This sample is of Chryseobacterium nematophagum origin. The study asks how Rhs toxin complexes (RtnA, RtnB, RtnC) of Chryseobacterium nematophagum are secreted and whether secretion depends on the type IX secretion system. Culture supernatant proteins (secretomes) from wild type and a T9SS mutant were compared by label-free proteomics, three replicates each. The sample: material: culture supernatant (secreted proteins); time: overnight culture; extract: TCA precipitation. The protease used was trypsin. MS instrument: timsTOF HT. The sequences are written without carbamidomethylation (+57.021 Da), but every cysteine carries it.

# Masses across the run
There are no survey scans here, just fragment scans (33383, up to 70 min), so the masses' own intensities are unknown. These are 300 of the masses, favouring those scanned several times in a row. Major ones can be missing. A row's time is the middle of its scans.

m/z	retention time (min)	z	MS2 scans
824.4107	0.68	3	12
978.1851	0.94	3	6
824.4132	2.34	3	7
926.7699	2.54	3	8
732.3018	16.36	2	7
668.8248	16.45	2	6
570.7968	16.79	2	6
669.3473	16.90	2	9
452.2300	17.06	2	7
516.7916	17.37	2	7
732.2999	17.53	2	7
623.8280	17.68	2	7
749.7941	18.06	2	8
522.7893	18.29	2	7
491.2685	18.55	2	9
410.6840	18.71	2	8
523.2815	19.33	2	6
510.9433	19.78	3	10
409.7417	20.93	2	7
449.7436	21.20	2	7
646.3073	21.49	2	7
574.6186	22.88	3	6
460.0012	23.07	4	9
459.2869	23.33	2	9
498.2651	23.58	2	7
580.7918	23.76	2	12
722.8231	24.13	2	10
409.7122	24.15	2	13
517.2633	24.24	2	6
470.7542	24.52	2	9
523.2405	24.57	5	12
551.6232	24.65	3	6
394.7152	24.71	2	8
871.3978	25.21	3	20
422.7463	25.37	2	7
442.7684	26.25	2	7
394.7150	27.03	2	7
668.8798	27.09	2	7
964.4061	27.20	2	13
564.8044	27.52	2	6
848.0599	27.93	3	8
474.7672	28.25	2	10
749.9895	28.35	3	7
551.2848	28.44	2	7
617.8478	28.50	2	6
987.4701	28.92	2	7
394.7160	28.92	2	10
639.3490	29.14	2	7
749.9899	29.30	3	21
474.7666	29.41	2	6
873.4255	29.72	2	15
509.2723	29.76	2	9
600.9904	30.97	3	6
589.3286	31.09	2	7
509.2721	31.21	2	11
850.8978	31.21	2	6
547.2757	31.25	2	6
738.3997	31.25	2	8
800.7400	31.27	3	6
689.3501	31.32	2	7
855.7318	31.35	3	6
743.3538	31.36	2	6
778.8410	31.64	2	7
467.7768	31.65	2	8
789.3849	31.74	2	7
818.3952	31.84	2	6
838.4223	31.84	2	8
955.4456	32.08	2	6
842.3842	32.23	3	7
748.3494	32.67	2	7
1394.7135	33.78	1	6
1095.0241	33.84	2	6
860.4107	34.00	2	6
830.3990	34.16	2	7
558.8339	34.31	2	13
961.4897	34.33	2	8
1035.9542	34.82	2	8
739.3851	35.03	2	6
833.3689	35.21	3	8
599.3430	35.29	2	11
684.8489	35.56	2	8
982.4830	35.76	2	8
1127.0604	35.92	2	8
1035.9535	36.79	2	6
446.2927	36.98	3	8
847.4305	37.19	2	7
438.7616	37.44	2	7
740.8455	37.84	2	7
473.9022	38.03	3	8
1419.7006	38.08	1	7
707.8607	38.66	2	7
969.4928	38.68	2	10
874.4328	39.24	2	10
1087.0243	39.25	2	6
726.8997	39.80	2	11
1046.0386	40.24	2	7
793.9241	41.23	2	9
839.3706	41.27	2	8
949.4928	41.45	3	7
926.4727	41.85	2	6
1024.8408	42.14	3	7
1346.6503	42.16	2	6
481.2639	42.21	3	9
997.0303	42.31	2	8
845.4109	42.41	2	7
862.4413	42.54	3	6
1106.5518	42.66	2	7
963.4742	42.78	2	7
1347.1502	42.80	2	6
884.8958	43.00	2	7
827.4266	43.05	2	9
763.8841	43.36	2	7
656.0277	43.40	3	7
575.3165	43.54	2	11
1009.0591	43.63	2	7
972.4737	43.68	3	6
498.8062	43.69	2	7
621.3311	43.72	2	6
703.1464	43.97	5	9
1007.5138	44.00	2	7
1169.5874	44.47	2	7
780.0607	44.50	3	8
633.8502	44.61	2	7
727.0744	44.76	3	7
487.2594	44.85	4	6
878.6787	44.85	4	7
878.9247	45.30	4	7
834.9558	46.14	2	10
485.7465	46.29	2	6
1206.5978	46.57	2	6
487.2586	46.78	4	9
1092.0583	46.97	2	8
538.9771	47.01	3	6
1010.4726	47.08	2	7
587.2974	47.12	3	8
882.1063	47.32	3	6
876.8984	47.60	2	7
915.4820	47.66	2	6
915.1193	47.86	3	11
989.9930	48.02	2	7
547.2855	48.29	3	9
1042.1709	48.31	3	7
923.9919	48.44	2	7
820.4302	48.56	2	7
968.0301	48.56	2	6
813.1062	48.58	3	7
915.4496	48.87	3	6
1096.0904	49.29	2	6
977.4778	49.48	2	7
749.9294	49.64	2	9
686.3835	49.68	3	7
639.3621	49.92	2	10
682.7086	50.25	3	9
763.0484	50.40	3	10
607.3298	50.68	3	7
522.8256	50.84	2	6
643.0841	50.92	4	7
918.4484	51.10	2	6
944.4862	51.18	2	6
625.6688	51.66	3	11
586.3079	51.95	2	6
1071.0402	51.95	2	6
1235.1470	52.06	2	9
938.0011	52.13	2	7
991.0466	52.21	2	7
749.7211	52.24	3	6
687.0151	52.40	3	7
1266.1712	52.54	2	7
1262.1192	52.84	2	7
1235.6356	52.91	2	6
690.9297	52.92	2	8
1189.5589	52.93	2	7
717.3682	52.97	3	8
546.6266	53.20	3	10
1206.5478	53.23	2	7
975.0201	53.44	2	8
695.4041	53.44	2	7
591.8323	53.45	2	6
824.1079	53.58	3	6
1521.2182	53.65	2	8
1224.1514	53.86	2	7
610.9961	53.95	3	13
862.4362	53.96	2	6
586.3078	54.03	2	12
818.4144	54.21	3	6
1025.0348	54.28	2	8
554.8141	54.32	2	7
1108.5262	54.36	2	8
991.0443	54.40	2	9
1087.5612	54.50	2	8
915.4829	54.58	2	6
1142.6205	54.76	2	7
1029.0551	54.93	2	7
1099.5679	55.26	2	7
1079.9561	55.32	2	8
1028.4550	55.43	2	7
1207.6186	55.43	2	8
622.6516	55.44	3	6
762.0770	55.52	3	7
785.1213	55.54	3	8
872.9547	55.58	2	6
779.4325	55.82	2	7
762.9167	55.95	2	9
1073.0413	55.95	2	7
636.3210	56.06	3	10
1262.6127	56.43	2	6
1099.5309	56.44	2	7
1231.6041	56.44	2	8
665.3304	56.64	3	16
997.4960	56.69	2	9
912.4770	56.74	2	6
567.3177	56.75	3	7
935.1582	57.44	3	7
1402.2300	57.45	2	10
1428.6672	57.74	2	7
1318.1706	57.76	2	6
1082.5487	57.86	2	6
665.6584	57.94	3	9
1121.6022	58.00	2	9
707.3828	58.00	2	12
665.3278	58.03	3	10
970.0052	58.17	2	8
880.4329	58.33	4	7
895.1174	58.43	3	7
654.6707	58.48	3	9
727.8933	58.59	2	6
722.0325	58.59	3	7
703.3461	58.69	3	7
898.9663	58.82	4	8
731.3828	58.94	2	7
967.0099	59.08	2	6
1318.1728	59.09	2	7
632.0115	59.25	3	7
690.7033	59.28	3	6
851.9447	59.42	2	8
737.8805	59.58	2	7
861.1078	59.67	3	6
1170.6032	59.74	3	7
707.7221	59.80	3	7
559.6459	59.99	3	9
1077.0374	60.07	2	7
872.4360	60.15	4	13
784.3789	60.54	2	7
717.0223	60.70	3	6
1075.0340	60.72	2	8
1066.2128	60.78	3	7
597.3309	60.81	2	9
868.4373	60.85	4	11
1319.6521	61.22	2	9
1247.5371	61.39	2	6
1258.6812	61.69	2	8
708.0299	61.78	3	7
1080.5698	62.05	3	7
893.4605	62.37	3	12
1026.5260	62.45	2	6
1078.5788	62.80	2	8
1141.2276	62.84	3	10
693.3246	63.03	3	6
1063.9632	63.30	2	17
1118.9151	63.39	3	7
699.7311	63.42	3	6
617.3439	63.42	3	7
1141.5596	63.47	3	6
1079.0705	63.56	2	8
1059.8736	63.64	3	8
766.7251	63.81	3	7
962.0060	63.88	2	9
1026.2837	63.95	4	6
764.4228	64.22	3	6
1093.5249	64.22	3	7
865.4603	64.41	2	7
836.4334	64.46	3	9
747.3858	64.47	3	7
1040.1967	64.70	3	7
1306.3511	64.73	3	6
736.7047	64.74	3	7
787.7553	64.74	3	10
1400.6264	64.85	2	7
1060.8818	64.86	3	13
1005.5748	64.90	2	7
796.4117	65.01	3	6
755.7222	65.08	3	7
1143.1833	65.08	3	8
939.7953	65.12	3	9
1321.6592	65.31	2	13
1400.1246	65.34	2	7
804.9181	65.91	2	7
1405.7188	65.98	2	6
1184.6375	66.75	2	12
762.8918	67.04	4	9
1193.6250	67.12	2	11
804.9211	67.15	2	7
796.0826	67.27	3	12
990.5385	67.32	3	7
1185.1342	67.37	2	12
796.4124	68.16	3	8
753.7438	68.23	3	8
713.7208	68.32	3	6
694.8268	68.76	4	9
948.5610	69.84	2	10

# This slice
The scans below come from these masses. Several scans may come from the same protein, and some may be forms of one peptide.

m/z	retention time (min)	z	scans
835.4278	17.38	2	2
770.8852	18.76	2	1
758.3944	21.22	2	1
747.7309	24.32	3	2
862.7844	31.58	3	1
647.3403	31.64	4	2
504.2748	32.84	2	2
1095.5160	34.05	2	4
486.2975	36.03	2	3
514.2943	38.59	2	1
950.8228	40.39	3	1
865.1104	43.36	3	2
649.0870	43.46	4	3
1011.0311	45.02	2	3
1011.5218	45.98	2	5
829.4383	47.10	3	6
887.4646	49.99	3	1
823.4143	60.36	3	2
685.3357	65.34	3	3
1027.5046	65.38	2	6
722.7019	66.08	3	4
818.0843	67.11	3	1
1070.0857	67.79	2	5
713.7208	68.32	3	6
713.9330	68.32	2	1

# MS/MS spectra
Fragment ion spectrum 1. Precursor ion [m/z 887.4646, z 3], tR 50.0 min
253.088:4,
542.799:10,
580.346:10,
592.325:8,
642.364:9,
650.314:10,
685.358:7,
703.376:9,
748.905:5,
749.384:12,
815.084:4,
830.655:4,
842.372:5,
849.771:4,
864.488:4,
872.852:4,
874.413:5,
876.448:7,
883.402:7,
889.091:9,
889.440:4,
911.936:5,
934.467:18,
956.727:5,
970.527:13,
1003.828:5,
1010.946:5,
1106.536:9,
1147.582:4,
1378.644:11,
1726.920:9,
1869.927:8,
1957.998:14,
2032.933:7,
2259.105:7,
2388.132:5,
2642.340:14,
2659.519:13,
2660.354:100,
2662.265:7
Possible peptides:
1. ENKFALPAVNVVGSSNVNAVMETAAK (high, 90%)
Assigned peaks: b10^2 at 542.799 | int(PAVNVV) at 580.346 | b11^2 at 592.325 | y6 at 650.314 | b6-H2O at 685.358 | b6 at 703.376 | b15-NH3^2 at 748.905 | y7 at 749.384 | y9 at 934.467 | b9 at 970.527 | y11 at 1147.582 | y14 at 1378.644 | b17 at 1726.920 | y20 at 1957.998 | prec at 2660.354

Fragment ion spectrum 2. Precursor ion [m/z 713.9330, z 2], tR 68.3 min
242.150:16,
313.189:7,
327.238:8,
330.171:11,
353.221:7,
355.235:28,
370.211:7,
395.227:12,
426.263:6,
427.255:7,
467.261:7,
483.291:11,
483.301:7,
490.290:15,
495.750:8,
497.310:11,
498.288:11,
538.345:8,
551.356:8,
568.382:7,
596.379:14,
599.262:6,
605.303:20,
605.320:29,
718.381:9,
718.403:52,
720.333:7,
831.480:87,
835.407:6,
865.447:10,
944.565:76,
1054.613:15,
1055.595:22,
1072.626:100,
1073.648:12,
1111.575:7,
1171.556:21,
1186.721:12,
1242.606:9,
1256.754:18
Possible peptides:
1. VAAIQIIIDTLEK (very high, 99%)
Assigned peaks: b3 at 242.150 | int(AIQ) at 313.189 | a4 at 327.238 | b4 at 355.235 | b5 at 483.291 | y4 at 490.290 | a6 at 568.382 | b6 at 596.379 | y5 at 605.320 | y6 at 718.403 | y7 at 831.480 | y8 at 944.565 | y9-H2O at 1054.613 | y9-NH3 at 1055.595 | y9 at 1072.626 | y11 at 1256.754

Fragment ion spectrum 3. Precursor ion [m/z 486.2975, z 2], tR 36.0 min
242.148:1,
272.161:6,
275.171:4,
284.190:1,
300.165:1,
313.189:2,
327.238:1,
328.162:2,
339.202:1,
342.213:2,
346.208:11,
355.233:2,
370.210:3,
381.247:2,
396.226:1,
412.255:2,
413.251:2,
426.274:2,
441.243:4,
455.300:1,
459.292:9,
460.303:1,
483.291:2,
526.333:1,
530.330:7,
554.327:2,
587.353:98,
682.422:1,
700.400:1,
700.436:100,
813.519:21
Possible peptides:
1. SAILGAIAGAK (very high, 99%)
Assigned peaks: int(LGA) at 242.148 | b3 at 272.161 | y3 at 275.171 | int(GAIA) at 313.189 | y4 at 346.208 | int(AILG) at 355.233 | y5 at 459.292 | y6 at 530.330 | y7 at 587.353 | y8 at 700.436 | y9 at 813.519

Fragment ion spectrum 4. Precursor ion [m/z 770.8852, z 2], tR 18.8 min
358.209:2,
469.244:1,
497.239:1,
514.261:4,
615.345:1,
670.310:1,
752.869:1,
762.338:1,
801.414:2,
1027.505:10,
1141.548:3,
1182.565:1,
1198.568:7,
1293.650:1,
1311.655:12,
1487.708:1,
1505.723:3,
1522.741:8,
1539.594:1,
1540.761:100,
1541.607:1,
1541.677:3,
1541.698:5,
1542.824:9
Possible peptides:
1. TQIGNPEGEEKPNK (very high, 99%)
Assigned peaks: y3 at 358.209 | int(EKPN) at 469.244 | b5-NH3 at 497.239 | b5 at 514.261 | y5 at 615.345 | y7 at 801.414 | y9 at 1027.505 | y10 at 1141.548 | y11 at 1198.568 | y12-H2O at 1293.650 | y12 at 1311.655 | prec at 1540.761

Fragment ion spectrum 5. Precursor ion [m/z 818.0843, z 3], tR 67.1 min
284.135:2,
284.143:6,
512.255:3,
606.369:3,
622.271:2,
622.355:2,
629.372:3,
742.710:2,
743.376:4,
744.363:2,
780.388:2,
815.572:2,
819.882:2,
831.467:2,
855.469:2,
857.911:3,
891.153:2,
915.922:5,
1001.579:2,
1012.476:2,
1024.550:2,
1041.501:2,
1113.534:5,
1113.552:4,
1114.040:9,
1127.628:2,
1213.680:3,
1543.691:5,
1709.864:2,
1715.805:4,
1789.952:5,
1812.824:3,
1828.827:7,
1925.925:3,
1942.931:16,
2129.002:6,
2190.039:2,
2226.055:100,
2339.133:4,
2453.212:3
Possible peptides:
1. LLPWIDGLMDANEEFFKQTGK (high, 90%)
Assigned peaks: y20^3 at 780.388 | y7 at 855.469 | y15^2 at 857.911 | y19^2 at 1113.534 | y9 at 1113.552 | y19^2 isotope at 1114.040 | y16-NH3 at 1812.824 | y17-NH3 at 1925.925 | y17 at 1942.931 | y18 at 2129.002 | y19 at 2226.055 | y20 at 2339.133

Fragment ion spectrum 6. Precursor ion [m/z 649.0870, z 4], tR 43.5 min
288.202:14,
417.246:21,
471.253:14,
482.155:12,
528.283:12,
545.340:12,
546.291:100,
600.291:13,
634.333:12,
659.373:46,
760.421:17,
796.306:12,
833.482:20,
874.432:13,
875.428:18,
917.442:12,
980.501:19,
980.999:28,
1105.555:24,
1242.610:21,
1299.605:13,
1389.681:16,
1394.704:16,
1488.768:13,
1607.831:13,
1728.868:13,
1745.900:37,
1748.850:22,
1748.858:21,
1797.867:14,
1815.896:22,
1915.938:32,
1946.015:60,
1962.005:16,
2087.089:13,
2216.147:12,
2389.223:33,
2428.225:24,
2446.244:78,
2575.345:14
Possible peptides:
1. FGTAEKPINFVFHGGSGSTLEEIR (very high, 99%)
Assigned peaks: y2 at 288.202 | y3 at 417.246 | y4-H2O at 528.283 | y4 at 546.291 | y5 at 659.373 | y6 at 760.421 | y16^2 at 875.428 | b18^2 at 917.442 | y18^2 at 980.501 | y18^2 isotope at 980.999 | y12 at 1242.610 | y13 at 1389.681 | b13 at 1488.768 | b17-H2O at 1728.868 | b18-H2O at 1815.896 | y22 at 2389.223 | y23-H2O at 2428.225 | y23 at 2446.244

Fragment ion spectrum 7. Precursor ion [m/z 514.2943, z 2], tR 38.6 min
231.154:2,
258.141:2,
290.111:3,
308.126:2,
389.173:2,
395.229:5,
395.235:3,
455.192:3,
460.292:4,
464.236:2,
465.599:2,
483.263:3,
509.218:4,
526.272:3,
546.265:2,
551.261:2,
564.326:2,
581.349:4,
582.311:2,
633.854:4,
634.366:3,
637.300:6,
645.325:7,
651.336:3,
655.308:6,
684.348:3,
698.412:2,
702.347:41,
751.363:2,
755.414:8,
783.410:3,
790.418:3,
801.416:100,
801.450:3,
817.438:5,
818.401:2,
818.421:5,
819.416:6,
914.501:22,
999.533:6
Possible peptides:
1. ILVGSYFTK (very high, 99%)
Assigned peaks: int(GSY) at 308.126 | y3 at 395.229 | int(GSYF) at 455.192 | y5 at 645.325 | y6 at 702.347 | y7-H2O at 783.410 | y7 at 801.416 | y8 at 914.501

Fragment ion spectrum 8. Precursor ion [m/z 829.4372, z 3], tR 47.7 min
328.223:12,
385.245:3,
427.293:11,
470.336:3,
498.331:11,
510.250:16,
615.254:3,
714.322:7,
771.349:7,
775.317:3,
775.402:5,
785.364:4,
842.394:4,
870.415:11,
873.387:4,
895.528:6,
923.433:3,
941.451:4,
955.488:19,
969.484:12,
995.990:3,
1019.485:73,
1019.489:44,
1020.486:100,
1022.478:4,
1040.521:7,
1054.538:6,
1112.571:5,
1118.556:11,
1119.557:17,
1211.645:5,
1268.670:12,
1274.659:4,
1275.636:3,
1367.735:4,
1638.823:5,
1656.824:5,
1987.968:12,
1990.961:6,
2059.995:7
Possible peptides: unidentified
Several fragments fit a peptide of similar m/z: TLIVAPQTAGCVGVVPM(ox)QCLQVK (3+), giving b3 at 328.223 | b4 at 427.293 | b5 at 498.331 | b9 at 895.528 | b11 at 1112.571 | b12 at 1211.645 | b13 at 1268.670 | y11 at 1274.659 | b14 at 1367.735 | y18 at 1987.968

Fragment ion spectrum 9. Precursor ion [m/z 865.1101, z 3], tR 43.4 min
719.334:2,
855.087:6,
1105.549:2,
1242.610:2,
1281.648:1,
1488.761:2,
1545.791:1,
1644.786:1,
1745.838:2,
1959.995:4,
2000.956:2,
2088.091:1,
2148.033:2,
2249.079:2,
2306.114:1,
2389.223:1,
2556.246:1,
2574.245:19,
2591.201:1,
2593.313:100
Same neutral mass as scan 6, in a different charge state and at about the same time. Shared peaks include that scan's b13, y12 and y22.
Possible peptides:
1. FGTAEKPINFVFHGGSGSTLEEIR (high, 90%)
Assigned peaks: y12 at 1242.610 | b13 at 1488.761 | b14 at 1545.791 | y18 at 1959.995 | y19 at 2088.091 | b22 at 2306.114 | y22 at 2389.223 | prec at 2593.313

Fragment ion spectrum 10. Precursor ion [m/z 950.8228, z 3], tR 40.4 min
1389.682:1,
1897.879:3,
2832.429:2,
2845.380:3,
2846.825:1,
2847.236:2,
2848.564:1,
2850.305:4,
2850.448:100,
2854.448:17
Possible peptides:
1. EKFGTAEKPINFVFHGGSGSTLEEIR (low, 60%)
2. something else (low, 40%)
Assigned peaks: y13 at 1389.682 | prec at 2850.448

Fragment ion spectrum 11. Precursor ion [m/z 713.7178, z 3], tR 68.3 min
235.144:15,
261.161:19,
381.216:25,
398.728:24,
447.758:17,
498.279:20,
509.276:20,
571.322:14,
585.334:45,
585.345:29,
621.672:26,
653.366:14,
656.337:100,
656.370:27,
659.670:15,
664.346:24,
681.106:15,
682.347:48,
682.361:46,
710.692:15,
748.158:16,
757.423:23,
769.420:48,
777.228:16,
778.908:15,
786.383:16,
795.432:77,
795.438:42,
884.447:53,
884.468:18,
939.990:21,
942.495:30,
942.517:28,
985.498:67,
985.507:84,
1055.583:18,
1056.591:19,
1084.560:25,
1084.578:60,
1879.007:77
Possible peptides:
1. IFPAGVATGQLVTDIFQYAK (very high, 99%)
Assigned peaks: b2 at 261.161 | y3 at 381.216 | y4 at 509.276 | b6 at 585.334 | y5 at 656.337 | b7 at 656.370 | b8 at 757.423 | y6 at 769.420 | y7 at 884.447 | y18^2 at 939.990 | b10 at 942.495 | y8 at 985.498 | b11 at 1055.583 | b11 isotope at 1056.591 | y9 at 1084.560 | y18 at 1879.007

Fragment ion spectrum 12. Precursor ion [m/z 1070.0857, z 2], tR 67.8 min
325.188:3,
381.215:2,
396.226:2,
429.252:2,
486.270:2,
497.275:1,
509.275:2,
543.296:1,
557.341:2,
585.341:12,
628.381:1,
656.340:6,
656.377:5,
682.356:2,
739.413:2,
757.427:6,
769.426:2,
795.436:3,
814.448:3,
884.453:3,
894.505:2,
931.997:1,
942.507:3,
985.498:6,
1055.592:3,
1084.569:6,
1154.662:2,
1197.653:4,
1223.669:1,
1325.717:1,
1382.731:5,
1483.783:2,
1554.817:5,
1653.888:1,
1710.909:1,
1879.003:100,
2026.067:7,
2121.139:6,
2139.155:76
The same neutral mass as scan 11, in a different charge state. Recurring here: scan 11's y3, y4, y5, y6, y7, y8, y9 and y18.
Possible peptides:
1. IFPAGVATGQLVTDIFQYAK (very high, 99%)
Assigned peaks: int(PAGV) at 325.188 | y3 at 381.215 | int(PAGVA) at 396.226 | b4 at 429.252 | b5 at 486.270 | int(PAGVAT) at 497.275 | y4 at 509.275 | b6 at 585.341 | a7 at 628.381 | y5 at 656.340 | b7 at 656.377 | b8-H2O at 739.413 | b8 at 757.427 | y6 at 769.426 | b9 at 814.448 | y7 at 884.453 | b10 at 942.507 | y8 at 985.498 | b11 at 1055.592 | y9 at 1084.569 | b12 at 1154.662 | y10 at 1197.653 | y11 at 1325.717 | y12 at 1382.731 | y13 at 1483.783 | y14 at 1554.817 | y15 at 1653.888 | y16 at 1710.909 | y18 at 1879.003 | y19 at 2026.067 | prec at 2139.155

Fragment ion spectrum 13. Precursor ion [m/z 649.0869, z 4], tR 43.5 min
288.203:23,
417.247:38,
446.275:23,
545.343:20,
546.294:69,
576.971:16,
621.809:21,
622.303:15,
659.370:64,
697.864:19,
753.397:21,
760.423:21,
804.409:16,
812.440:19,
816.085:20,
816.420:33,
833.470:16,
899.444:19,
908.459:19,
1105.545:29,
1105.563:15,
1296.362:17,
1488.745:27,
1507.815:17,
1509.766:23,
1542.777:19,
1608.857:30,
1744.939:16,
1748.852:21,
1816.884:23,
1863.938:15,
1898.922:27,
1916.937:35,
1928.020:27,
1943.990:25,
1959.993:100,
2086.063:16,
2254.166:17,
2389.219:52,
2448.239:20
Same precursor as scan 6 and at about the same time. Recurring here: scan 6's b13, y2, y3, y4, y5, y6 and y22.
Possible peptides:
1. FGTAEKPINFVFHGGSGSTLEEIR (high, 90%)
Assigned peaks: y2 at 288.203 | y3 at 417.247 | y4 at 546.294 | y12^2 at 621.809 | y5 at 659.370 | y6 at 760.423 | y23^3 at 816.085 | y23^3 isotope at 816.420 | b18-H2O^2 at 908.459 | y11 at 1105.545 | b10 at 1105.563 | b13 at 1488.745 | b18-NH3 at 1816.884 | b19-H2O at 1916.937 | y18 at 1959.993 | y22 at 2389.219

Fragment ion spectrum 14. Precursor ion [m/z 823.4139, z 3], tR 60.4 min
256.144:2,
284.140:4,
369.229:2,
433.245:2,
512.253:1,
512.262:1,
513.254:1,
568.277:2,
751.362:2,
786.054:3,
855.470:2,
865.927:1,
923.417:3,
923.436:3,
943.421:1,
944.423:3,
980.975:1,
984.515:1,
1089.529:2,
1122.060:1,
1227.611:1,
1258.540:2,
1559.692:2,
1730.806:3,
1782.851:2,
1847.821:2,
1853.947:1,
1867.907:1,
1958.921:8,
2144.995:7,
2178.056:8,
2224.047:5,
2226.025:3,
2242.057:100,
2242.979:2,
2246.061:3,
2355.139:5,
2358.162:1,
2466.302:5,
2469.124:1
Relative to scan 5, this peptide measures about 15.99 Da heavier. Shared peaks include that scan's y7. Shifted by that mass: scan 5's y17 to 1958.921, y18 to 2144.995, y19 to 2242.057, y20 to 2355.139.
Possible peptides:
1. LLPWIDGLM(ox)DANEEFFKQTGK (very high, 99%)
Assigned peaks: int(PW-CO) at 256.144 | int(PW) at 284.140 | y4 at 433.245 | int(PWID) at 512.253 | y7 at 855.470 | y16^2 at 923.417 | y8 at 984.515 | y10 at 1227.611 | y15 at 1730.806 | y17 at 1958.921 | y18 at 2144.995 | y19-CH4SO at 2178.056 | y19-H2O at 2224.047 | y19 at 2242.057 | y20 at 2355.139

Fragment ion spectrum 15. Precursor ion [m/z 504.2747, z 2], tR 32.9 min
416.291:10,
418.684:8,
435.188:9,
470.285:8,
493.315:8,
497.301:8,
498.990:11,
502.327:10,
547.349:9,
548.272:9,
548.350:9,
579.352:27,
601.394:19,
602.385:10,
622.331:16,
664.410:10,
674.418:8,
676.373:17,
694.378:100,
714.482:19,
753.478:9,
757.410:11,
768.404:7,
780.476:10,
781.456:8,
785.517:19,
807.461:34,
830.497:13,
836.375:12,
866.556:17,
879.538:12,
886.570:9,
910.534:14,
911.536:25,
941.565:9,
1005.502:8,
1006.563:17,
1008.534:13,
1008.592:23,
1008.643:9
Possible peptides:
1. EAIDYGVIK (very high, 98%)
Assigned peaks: y4 at 416.291 | int(DYGV) at 435.188 | y5 at 579.352 | y6-H2O at 676.373 | y6 at 694.378 | y7 at 807.461

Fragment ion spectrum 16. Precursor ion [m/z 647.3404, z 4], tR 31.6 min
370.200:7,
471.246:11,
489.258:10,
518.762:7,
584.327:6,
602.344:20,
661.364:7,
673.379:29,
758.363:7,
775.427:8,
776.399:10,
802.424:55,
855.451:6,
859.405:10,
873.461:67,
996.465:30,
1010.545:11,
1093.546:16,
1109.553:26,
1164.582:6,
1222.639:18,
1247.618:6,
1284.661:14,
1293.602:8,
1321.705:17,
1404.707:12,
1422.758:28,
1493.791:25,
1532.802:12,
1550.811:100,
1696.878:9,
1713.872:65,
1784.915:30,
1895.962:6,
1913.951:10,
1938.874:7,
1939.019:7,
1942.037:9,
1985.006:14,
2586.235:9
Possible peptides:
1. HIHTLAEAYGATVILHTDHCAKK (very high, 99%)
Assigned peaks: b3-H2O at 370.200 | b4-H2O at 471.246 | b4 at 489.258 | b9^2 at 518.762 | b5-H2O at 584.327 | b5 at 602.344 | y11^2 at 661.364 | b6 at 673.379 | y6 at 758.363 | b7 at 802.424 | b8-H2O at 855.451 | y7 at 859.405 | b8 at 873.461 | y8 at 996.465 | b10 at 1093.546 | y9 at 1109.553 | b11 at 1164.582 | y10 at 1222.639 | b12-H2O at 1247.618 | y11 at 1321.705 | y12 at 1422.758 | y13 at 1493.791 | y14-H2O at 1532.802 | y14 at 1550.811 | y15 at 1713.872 | y16 at 1784.915 | y17-H2O at 1895.962 | y17 at 1913.951 | y18 at 1985.006

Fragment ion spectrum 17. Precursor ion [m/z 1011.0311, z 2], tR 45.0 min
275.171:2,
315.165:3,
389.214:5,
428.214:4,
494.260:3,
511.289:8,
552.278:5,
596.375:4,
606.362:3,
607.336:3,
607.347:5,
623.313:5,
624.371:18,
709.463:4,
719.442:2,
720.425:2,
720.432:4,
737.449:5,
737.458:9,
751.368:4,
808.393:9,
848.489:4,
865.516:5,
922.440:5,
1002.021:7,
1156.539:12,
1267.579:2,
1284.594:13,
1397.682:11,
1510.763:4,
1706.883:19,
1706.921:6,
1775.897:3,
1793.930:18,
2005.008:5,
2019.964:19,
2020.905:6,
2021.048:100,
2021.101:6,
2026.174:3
Possible peptides:
1. LNSPVIIQFSNGGAAYNAGK (very high, 98%)
Assigned peaks: y3 at 275.171 | b3 at 315.165 | y4 at 389.214 | b5-NH3 at 494.260 | b5 at 511.289 | y5 at 552.278 | a6 at 596.375 | b6-H2O at 606.362 | b6-NH3 at 607.347 | y6 at 623.313 | b6 at 624.371 | a7 at 709.463 | b7-H2O at 719.442 | b7-NH3 at 720.432 | b7 at 737.458 | y8 at 751.368 | y9 at 808.393 | b8-NH3 at 848.489 | b8 at 865.516 | y10 at 922.440 | prec-H2O^2 at 1002.021 | y12 at 1156.539 | y13-NH3 at 1267.579 | y13 at 1284.594 | y14 at 1397.682 | y15 at 1510.763 | y17 at 1706.883 | y18-H2O at 1775.897 | y18 at 1793.930 | prec at 2021.048

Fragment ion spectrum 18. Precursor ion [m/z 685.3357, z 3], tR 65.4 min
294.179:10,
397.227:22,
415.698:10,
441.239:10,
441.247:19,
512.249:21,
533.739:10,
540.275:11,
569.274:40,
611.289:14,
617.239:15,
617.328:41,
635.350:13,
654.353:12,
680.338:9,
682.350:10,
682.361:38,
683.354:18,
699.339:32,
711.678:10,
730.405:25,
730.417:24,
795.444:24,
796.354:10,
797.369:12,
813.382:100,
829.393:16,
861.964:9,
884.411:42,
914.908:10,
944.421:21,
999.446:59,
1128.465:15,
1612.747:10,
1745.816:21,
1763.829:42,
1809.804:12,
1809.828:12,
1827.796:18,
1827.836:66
Possible peptides:
1. LLPWIDGLM(ox)DANEEFFK (very high, 99%)
Assigned peaks: y2 at 294.179 | int(LPW) at 397.227 | y3 at 441.247 | int(PWID) at 512.249 | int(PWIDG) at 569.274 | int(PWIDGL) at 682.361 | y5 at 699.339 | b7 at 795.444 | y6-NH3 at 796.354 | y6 at 813.382 | y7 at 884.411 | y8 at 999.446 | y9-H2O at 1128.465 | y15-CH4SO at 1763.829 | y15 at 1827.836

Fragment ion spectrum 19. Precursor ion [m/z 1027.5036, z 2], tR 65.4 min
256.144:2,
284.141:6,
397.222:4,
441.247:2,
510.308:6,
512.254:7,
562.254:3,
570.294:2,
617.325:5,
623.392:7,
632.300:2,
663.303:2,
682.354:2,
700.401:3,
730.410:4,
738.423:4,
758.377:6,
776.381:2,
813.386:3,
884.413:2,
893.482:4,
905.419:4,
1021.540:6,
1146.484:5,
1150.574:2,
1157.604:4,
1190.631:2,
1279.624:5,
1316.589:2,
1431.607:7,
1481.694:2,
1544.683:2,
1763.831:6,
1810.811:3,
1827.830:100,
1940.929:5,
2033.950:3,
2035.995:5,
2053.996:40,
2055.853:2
Same neutral mass as scan 18, at another charge and at about the same time. Shared peaks include that scan's y3, y6, y7 and y15.
Possible peptides:
1. LLPWIDGLM(ox)DANEEFFK (very high, 99%)
Assigned peaks: int(PW-CO) at 256.144 | int(PW) at 284.141 | int(LPW) at 397.222 | y3 at 441.247 | b4 at 510.308 | int(PWID) at 512.254 | y4 at 570.294 | b5 at 623.392 | int(PWIDGL) at 682.354 | b6 at 738.423 | y6 at 813.386 | y7 at 884.413 | y15-H2O^2 at 905.419 | y9 at 1146.484 | y11 at 1316.589 | y12 at 1431.607 | y13 at 1544.683 | y15-CH4SO at 1763.831 | y15-NH3 at 1810.811 | y15 at 1827.830 | y16 at 1940.929 | prec at 2053.996

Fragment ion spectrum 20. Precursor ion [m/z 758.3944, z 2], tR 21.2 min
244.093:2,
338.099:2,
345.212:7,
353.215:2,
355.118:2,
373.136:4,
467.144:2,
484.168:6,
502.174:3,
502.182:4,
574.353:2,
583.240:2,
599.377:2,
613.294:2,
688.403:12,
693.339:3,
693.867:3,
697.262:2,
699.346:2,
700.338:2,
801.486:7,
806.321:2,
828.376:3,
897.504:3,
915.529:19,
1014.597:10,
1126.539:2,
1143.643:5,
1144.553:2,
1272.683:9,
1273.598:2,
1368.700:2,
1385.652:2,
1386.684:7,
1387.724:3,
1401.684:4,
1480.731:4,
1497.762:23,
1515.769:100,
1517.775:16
Possible peptides:
1. ENEEVNINTKPTK (very high, 99%)
Assigned peaks: b2 at 244.093 | y3 at 345.212 | b3 at 373.136 | b4-H2O at 484.168 | b4 at 502.182 | y5 at 574.353 | b5-H2O at 583.240 | y6 at 688.403 | y12^2 at 693.867 | y7 at 801.486 | b7 at 828.376 | y8 at 915.529 | y9 at 1014.597 | y10 at 1143.643 | y11 at 1272.683 | prec at 1515.769

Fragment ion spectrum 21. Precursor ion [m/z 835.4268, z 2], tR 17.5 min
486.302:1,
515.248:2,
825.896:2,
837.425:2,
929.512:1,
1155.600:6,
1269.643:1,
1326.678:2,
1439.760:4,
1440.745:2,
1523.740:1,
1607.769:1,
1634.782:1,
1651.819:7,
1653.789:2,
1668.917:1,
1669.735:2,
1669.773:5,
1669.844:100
Possible peptides:
1. TQ(deam)IGNPEGEEKPNKK (high, 85%)
2. something else (very low, 15%)
Assigned peaks: y4 at 486.302 | b5 at 515.248 | y8 at 929.512 | y10 at 1155.600 | y11 at 1269.643 | y12 at 1326.678 | y13 at 1439.760 | b14 at 1523.740 | prec at 1669.844

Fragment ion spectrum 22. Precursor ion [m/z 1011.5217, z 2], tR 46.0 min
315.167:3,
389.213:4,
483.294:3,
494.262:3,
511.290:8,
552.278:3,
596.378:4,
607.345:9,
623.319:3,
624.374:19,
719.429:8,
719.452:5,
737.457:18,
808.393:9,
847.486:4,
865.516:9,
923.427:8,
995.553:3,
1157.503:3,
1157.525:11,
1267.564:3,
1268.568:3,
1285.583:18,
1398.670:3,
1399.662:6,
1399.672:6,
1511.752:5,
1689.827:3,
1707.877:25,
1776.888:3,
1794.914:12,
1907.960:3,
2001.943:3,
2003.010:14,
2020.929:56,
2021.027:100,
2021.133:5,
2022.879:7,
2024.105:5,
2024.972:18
Compared with scan 17, the neutral mass is about 0.98 Da heavier. Shared peaks include scan 17's b5, b6, b7, b8, y4, y5, y6 and y9. Moved by the same mass: that scan's y10 to 923.427, y12 to 1157.525, y13 to 1285.583, y14 to 1398.670, y15 to 1511.752.
Possible peptides:
1. LNSPVIIQFSN(deam)GGAAYNAGK (very high, 98%)
Assigned peaks: b3 at 315.167 | y4 at 389.213 | a5 at 483.294 | b5-NH3 at 494.262 | b5 at 511.290 | y5 at 552.278 | a6 at 596.378 | b6-NH3 at 607.345 | y6 at 623.319 | b6 at 624.374 | b7-H2O at 719.452 | b7 at 737.457 | y9 at 808.393 | b8 at 865.516 | y10 at 923.427 | b9-NH3 at 995.553 | y12 at 1157.525 | y13-H2O at 1267.564 | y13-NH3 at 1268.568 | y13 at 1285.583 | y14 at 1398.670 | y15 at 1511.752 | y17 at 1707.877 | y18-H2O at 1776.888 | y18 at 1794.914

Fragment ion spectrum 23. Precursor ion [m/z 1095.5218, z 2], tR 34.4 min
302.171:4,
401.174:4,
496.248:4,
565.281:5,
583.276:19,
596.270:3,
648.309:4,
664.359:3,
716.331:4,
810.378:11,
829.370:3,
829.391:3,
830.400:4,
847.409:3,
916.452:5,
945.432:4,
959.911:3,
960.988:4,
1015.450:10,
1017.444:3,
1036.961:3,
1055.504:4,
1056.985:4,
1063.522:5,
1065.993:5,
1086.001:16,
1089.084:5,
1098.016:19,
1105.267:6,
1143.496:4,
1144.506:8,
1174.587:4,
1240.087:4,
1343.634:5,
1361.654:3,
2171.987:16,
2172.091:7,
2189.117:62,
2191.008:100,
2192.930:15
Possible peptides: no reliable match
Several fragments fit a peptide of similar m/z: TTVTDNTLSLQGM(ox)EVSM(ox)TTK (2+), giving b3 at 302.171 | y5 at 583.276 | y9 at 1015.450 | y10 at 1143.496 | b11 at 1174.587

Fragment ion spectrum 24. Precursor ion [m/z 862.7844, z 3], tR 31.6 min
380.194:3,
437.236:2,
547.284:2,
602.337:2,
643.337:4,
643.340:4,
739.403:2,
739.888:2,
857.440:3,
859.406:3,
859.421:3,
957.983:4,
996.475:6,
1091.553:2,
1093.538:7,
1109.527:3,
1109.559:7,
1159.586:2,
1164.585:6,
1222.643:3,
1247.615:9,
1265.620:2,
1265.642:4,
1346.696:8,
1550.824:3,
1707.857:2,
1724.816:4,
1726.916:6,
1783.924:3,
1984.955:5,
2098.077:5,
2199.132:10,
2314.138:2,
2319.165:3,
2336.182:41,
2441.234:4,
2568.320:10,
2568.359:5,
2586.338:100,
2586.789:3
The same neutral mass as scan 16, at another charge and at about the same time. The peaks in common include scan 16's b5, b10, b11, y7, y8, y9, y10 and y14.
Possible peptides:
1. HIHTLAEAYGATVILHTDHCAKK (very high, 99%)
Assigned peaks: b8^2 at 437.236 | b10^2 at 547.284 | b5 at 602.337 | y5 at 643.337 | b14^2 at 739.403 | y15^2 at 857.440 | y7 at 859.406 | y8 at 996.475 | y9-H2O at 1091.553 | b10 at 1093.538 | y9 at 1109.559 | y21-H2O^2 at 1159.586 | b11 at 1164.585 | y10 at 1222.643 | b12-H2O at 1247.615 | b12 at 1265.620 | b13-H2O at 1346.696 | y14 at 1550.824 | y18 at 1984.955 | y19 at 2098.077 | y20 at 2199.132 | y21-NH3 at 2319.165 | y21 at 2336.182 | prec at 2586.338

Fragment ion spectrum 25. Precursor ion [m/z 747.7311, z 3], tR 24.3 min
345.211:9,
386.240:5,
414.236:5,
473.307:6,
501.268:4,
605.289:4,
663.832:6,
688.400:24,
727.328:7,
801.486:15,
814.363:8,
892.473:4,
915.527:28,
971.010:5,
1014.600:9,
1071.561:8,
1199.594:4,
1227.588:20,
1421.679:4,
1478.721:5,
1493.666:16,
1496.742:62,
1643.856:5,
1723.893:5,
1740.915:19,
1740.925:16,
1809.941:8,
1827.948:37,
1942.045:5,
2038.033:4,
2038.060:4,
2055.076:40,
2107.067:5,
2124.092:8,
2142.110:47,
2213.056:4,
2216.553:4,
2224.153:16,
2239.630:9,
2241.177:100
Compared with scan 20, this peptide measures about 725.40 Da heavier. The peaks in common include that scan's y3, y6, y7, y8 and y9. Moved by the same mass: scan 20's b4 to 1227.588 (b11 here).
Possible peptides:
1. VSNISPKENEEVNINTKPTK (very high, 99%)
Assigned peaks: y3 at 345.211 | a4 at 386.240 | b4 at 414.236 | y4 at 473.307 | b5 at 501.268 | b11-H2O^2 at 605.289 | b12^2 at 663.832 | y6 at 688.400 | int(PKENEE) at 727.328 | y7 at 801.486 | y8 at 915.527 | y9 at 1014.600 | y19^2 at 1071.561 | a11 at 1199.594 | b11 at 1227.588 | y14 at 1643.856 | y15-NH3 at 1723.893 | y15 at 1740.915 | y16-H2O at 1809.941 | y16 at 1827.948 | y18-NH3 at 2038.033 | y18 at 2055.076 | y19-H2O at 2124.092 | y19 at 2142.110 | prec at 2241.177

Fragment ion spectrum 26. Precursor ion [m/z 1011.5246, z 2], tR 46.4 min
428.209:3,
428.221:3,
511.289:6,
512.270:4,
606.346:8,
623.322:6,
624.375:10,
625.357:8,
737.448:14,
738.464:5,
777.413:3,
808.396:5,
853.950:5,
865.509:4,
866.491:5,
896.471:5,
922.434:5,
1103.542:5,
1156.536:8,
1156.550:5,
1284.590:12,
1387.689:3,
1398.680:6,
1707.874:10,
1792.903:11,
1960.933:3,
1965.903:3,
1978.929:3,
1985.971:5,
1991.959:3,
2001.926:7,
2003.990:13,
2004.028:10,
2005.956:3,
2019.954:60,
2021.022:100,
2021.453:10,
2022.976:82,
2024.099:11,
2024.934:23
Possible peptides:
1. LNSPVIIQFSNGGAAYNAGK selected as M+1 (low, 60%)
2. LN(deam)SPVIIQFSNGGAAYNAGK (very low, 15%)
3. LNSPVIIQ(deam)FSNGGAAYNAGK (very low, 10%)
Assigned peaks (top candidate): b5 at 511.289 | y6 at 623.322 | b6 at 624.375 | b7 at 737.448 | y9 at 808.396 | y17^2 at 853.950 | b8 at 865.509 | y10 at 922.434 | y12 at 1156.536 | y13 at 1284.590

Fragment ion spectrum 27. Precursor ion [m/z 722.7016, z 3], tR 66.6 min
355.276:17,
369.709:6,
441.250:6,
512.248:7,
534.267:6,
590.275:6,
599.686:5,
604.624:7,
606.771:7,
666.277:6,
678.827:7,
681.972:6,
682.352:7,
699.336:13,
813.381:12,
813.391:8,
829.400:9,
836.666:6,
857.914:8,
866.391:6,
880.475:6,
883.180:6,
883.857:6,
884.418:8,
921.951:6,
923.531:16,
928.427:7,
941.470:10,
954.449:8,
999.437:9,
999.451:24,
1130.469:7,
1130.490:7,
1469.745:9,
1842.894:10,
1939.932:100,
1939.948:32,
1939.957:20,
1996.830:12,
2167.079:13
Possible peptides: none found

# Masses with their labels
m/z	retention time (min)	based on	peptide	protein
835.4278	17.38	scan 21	TQ(deam)IGNPEGEEKPNKK	Fructose-bisphosphate aldolase (A0A3M7LDN2)
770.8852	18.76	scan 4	TQIGNPEGEEKPNK	Fructose-bisphosphate aldolase (A0A3M7LDN2)
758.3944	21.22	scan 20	ENEEVNINTKPTK	SPOR domain-containing protein (A0A3M7LFN8)
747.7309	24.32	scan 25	VSNISPKENEEVNINTKPTK	SPOR domain-containing protein (A0A3M7LFN8)
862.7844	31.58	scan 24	HIHTLAEAYGATVILHTDHCAKK	Fructose-bisphosphate aldolase (A0A3M7LDN2)
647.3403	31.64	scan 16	HIHTLAEAYGATVILHTDHCAKK	Fructose-bisphosphate aldolase (A0A3M7LDN2)
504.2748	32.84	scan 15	EAIDYGVIK	Fructose-bisphosphate aldolase (A0A3M7LDN2)
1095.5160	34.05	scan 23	unassigned	-
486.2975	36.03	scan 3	SAILGAIAGAK	Fructose-bisphosphate aldolase (A0A3M7LDN2)
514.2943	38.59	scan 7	ILVGSYFTK	SPOR domain-containing protein (A0A3M7LFN8)
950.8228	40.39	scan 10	EKFGTAEKPINFVFHGGSGSTLEEIR (uncertain)	Fructose-bisphosphate aldolase (A0A3M7LDN2), if the peptide is right
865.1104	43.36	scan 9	FGTAEKPINFVFHGGSGSTLEEIR	Fructose-bisphosphate aldolase (A0A3M7LDN2)
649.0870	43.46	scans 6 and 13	FGTAEKPINFVFHGGSGSTLEEIR	Fructose-bisphosphate aldolase (A0A3M7LDN2)
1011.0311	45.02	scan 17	LNSPVIIQFSNGGAAYNAGK	Fructose-bisphosphate aldolase (A0A3M7LDN2)
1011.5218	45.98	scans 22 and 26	LNSPVIIQFSN(deam)GGAAYNAGK	Fructose-bisphosphate aldolase (A0A3M7LDN2)
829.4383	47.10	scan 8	unassigned	-
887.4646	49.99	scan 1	ENKFALPAVNVVGSSNVNAVMETAAK	Fructose-bisphosphate aldolase (A0A3M7LDN2)
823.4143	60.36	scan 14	LLPWIDGLM(ox)DANEEFFKQTGK	Fructose-bisphosphate aldolase (A0A3M7LDN2)
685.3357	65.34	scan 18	LLPWIDGLM(ox)DANEEFFK	Fructose-bisphosphate aldolase (A0A3M7LDN2)
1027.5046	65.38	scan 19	LLPWIDGLM(ox)DANEEFFK	Fructose-bisphosphate aldolase (A0A3M7LDN2)
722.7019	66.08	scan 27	unassigned	-
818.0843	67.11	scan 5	LLPWIDGLMDANEEFFKQTGK	Fructose-bisphosphate aldolase (A0A3M7LDN2)
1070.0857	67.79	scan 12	IFPAGVATGQLVTDIFQYAK	Fructose-bisphosphate aldolase (A0A3M7LDN2)
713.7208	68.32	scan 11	IFPAGVATGQLVTDIFQYAK	Fructose-bisphosphate aldolase (A0A3M7LDN2)
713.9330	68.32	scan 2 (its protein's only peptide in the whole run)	VAAIQIIIDTLEK	Polyphosphate kinase 2 family protein (A0A3M7LAR6) (rests on one peptide)

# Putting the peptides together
- Scans 1, 3, 4, 5, 6, 9, 11, 12, 13, 14, 15, 16, 17, 18, 19, 21, 22, 24 and 26: 11 peptides of Fructose-bisphosphate aldolase (D1632_02470, A0A3M7LDN2). These scans cover residues 4-69, 78-132, 249-281 and 309-323 of its 356 residues. Scan 10 may belong here too.
- Scans 7, 20 and 25: 3 peptides of SPOR domain-containing protein (D1632_02780, A0A3M7LFN8). These scans cover residues 57-76 and 140-148 of its 178 residues.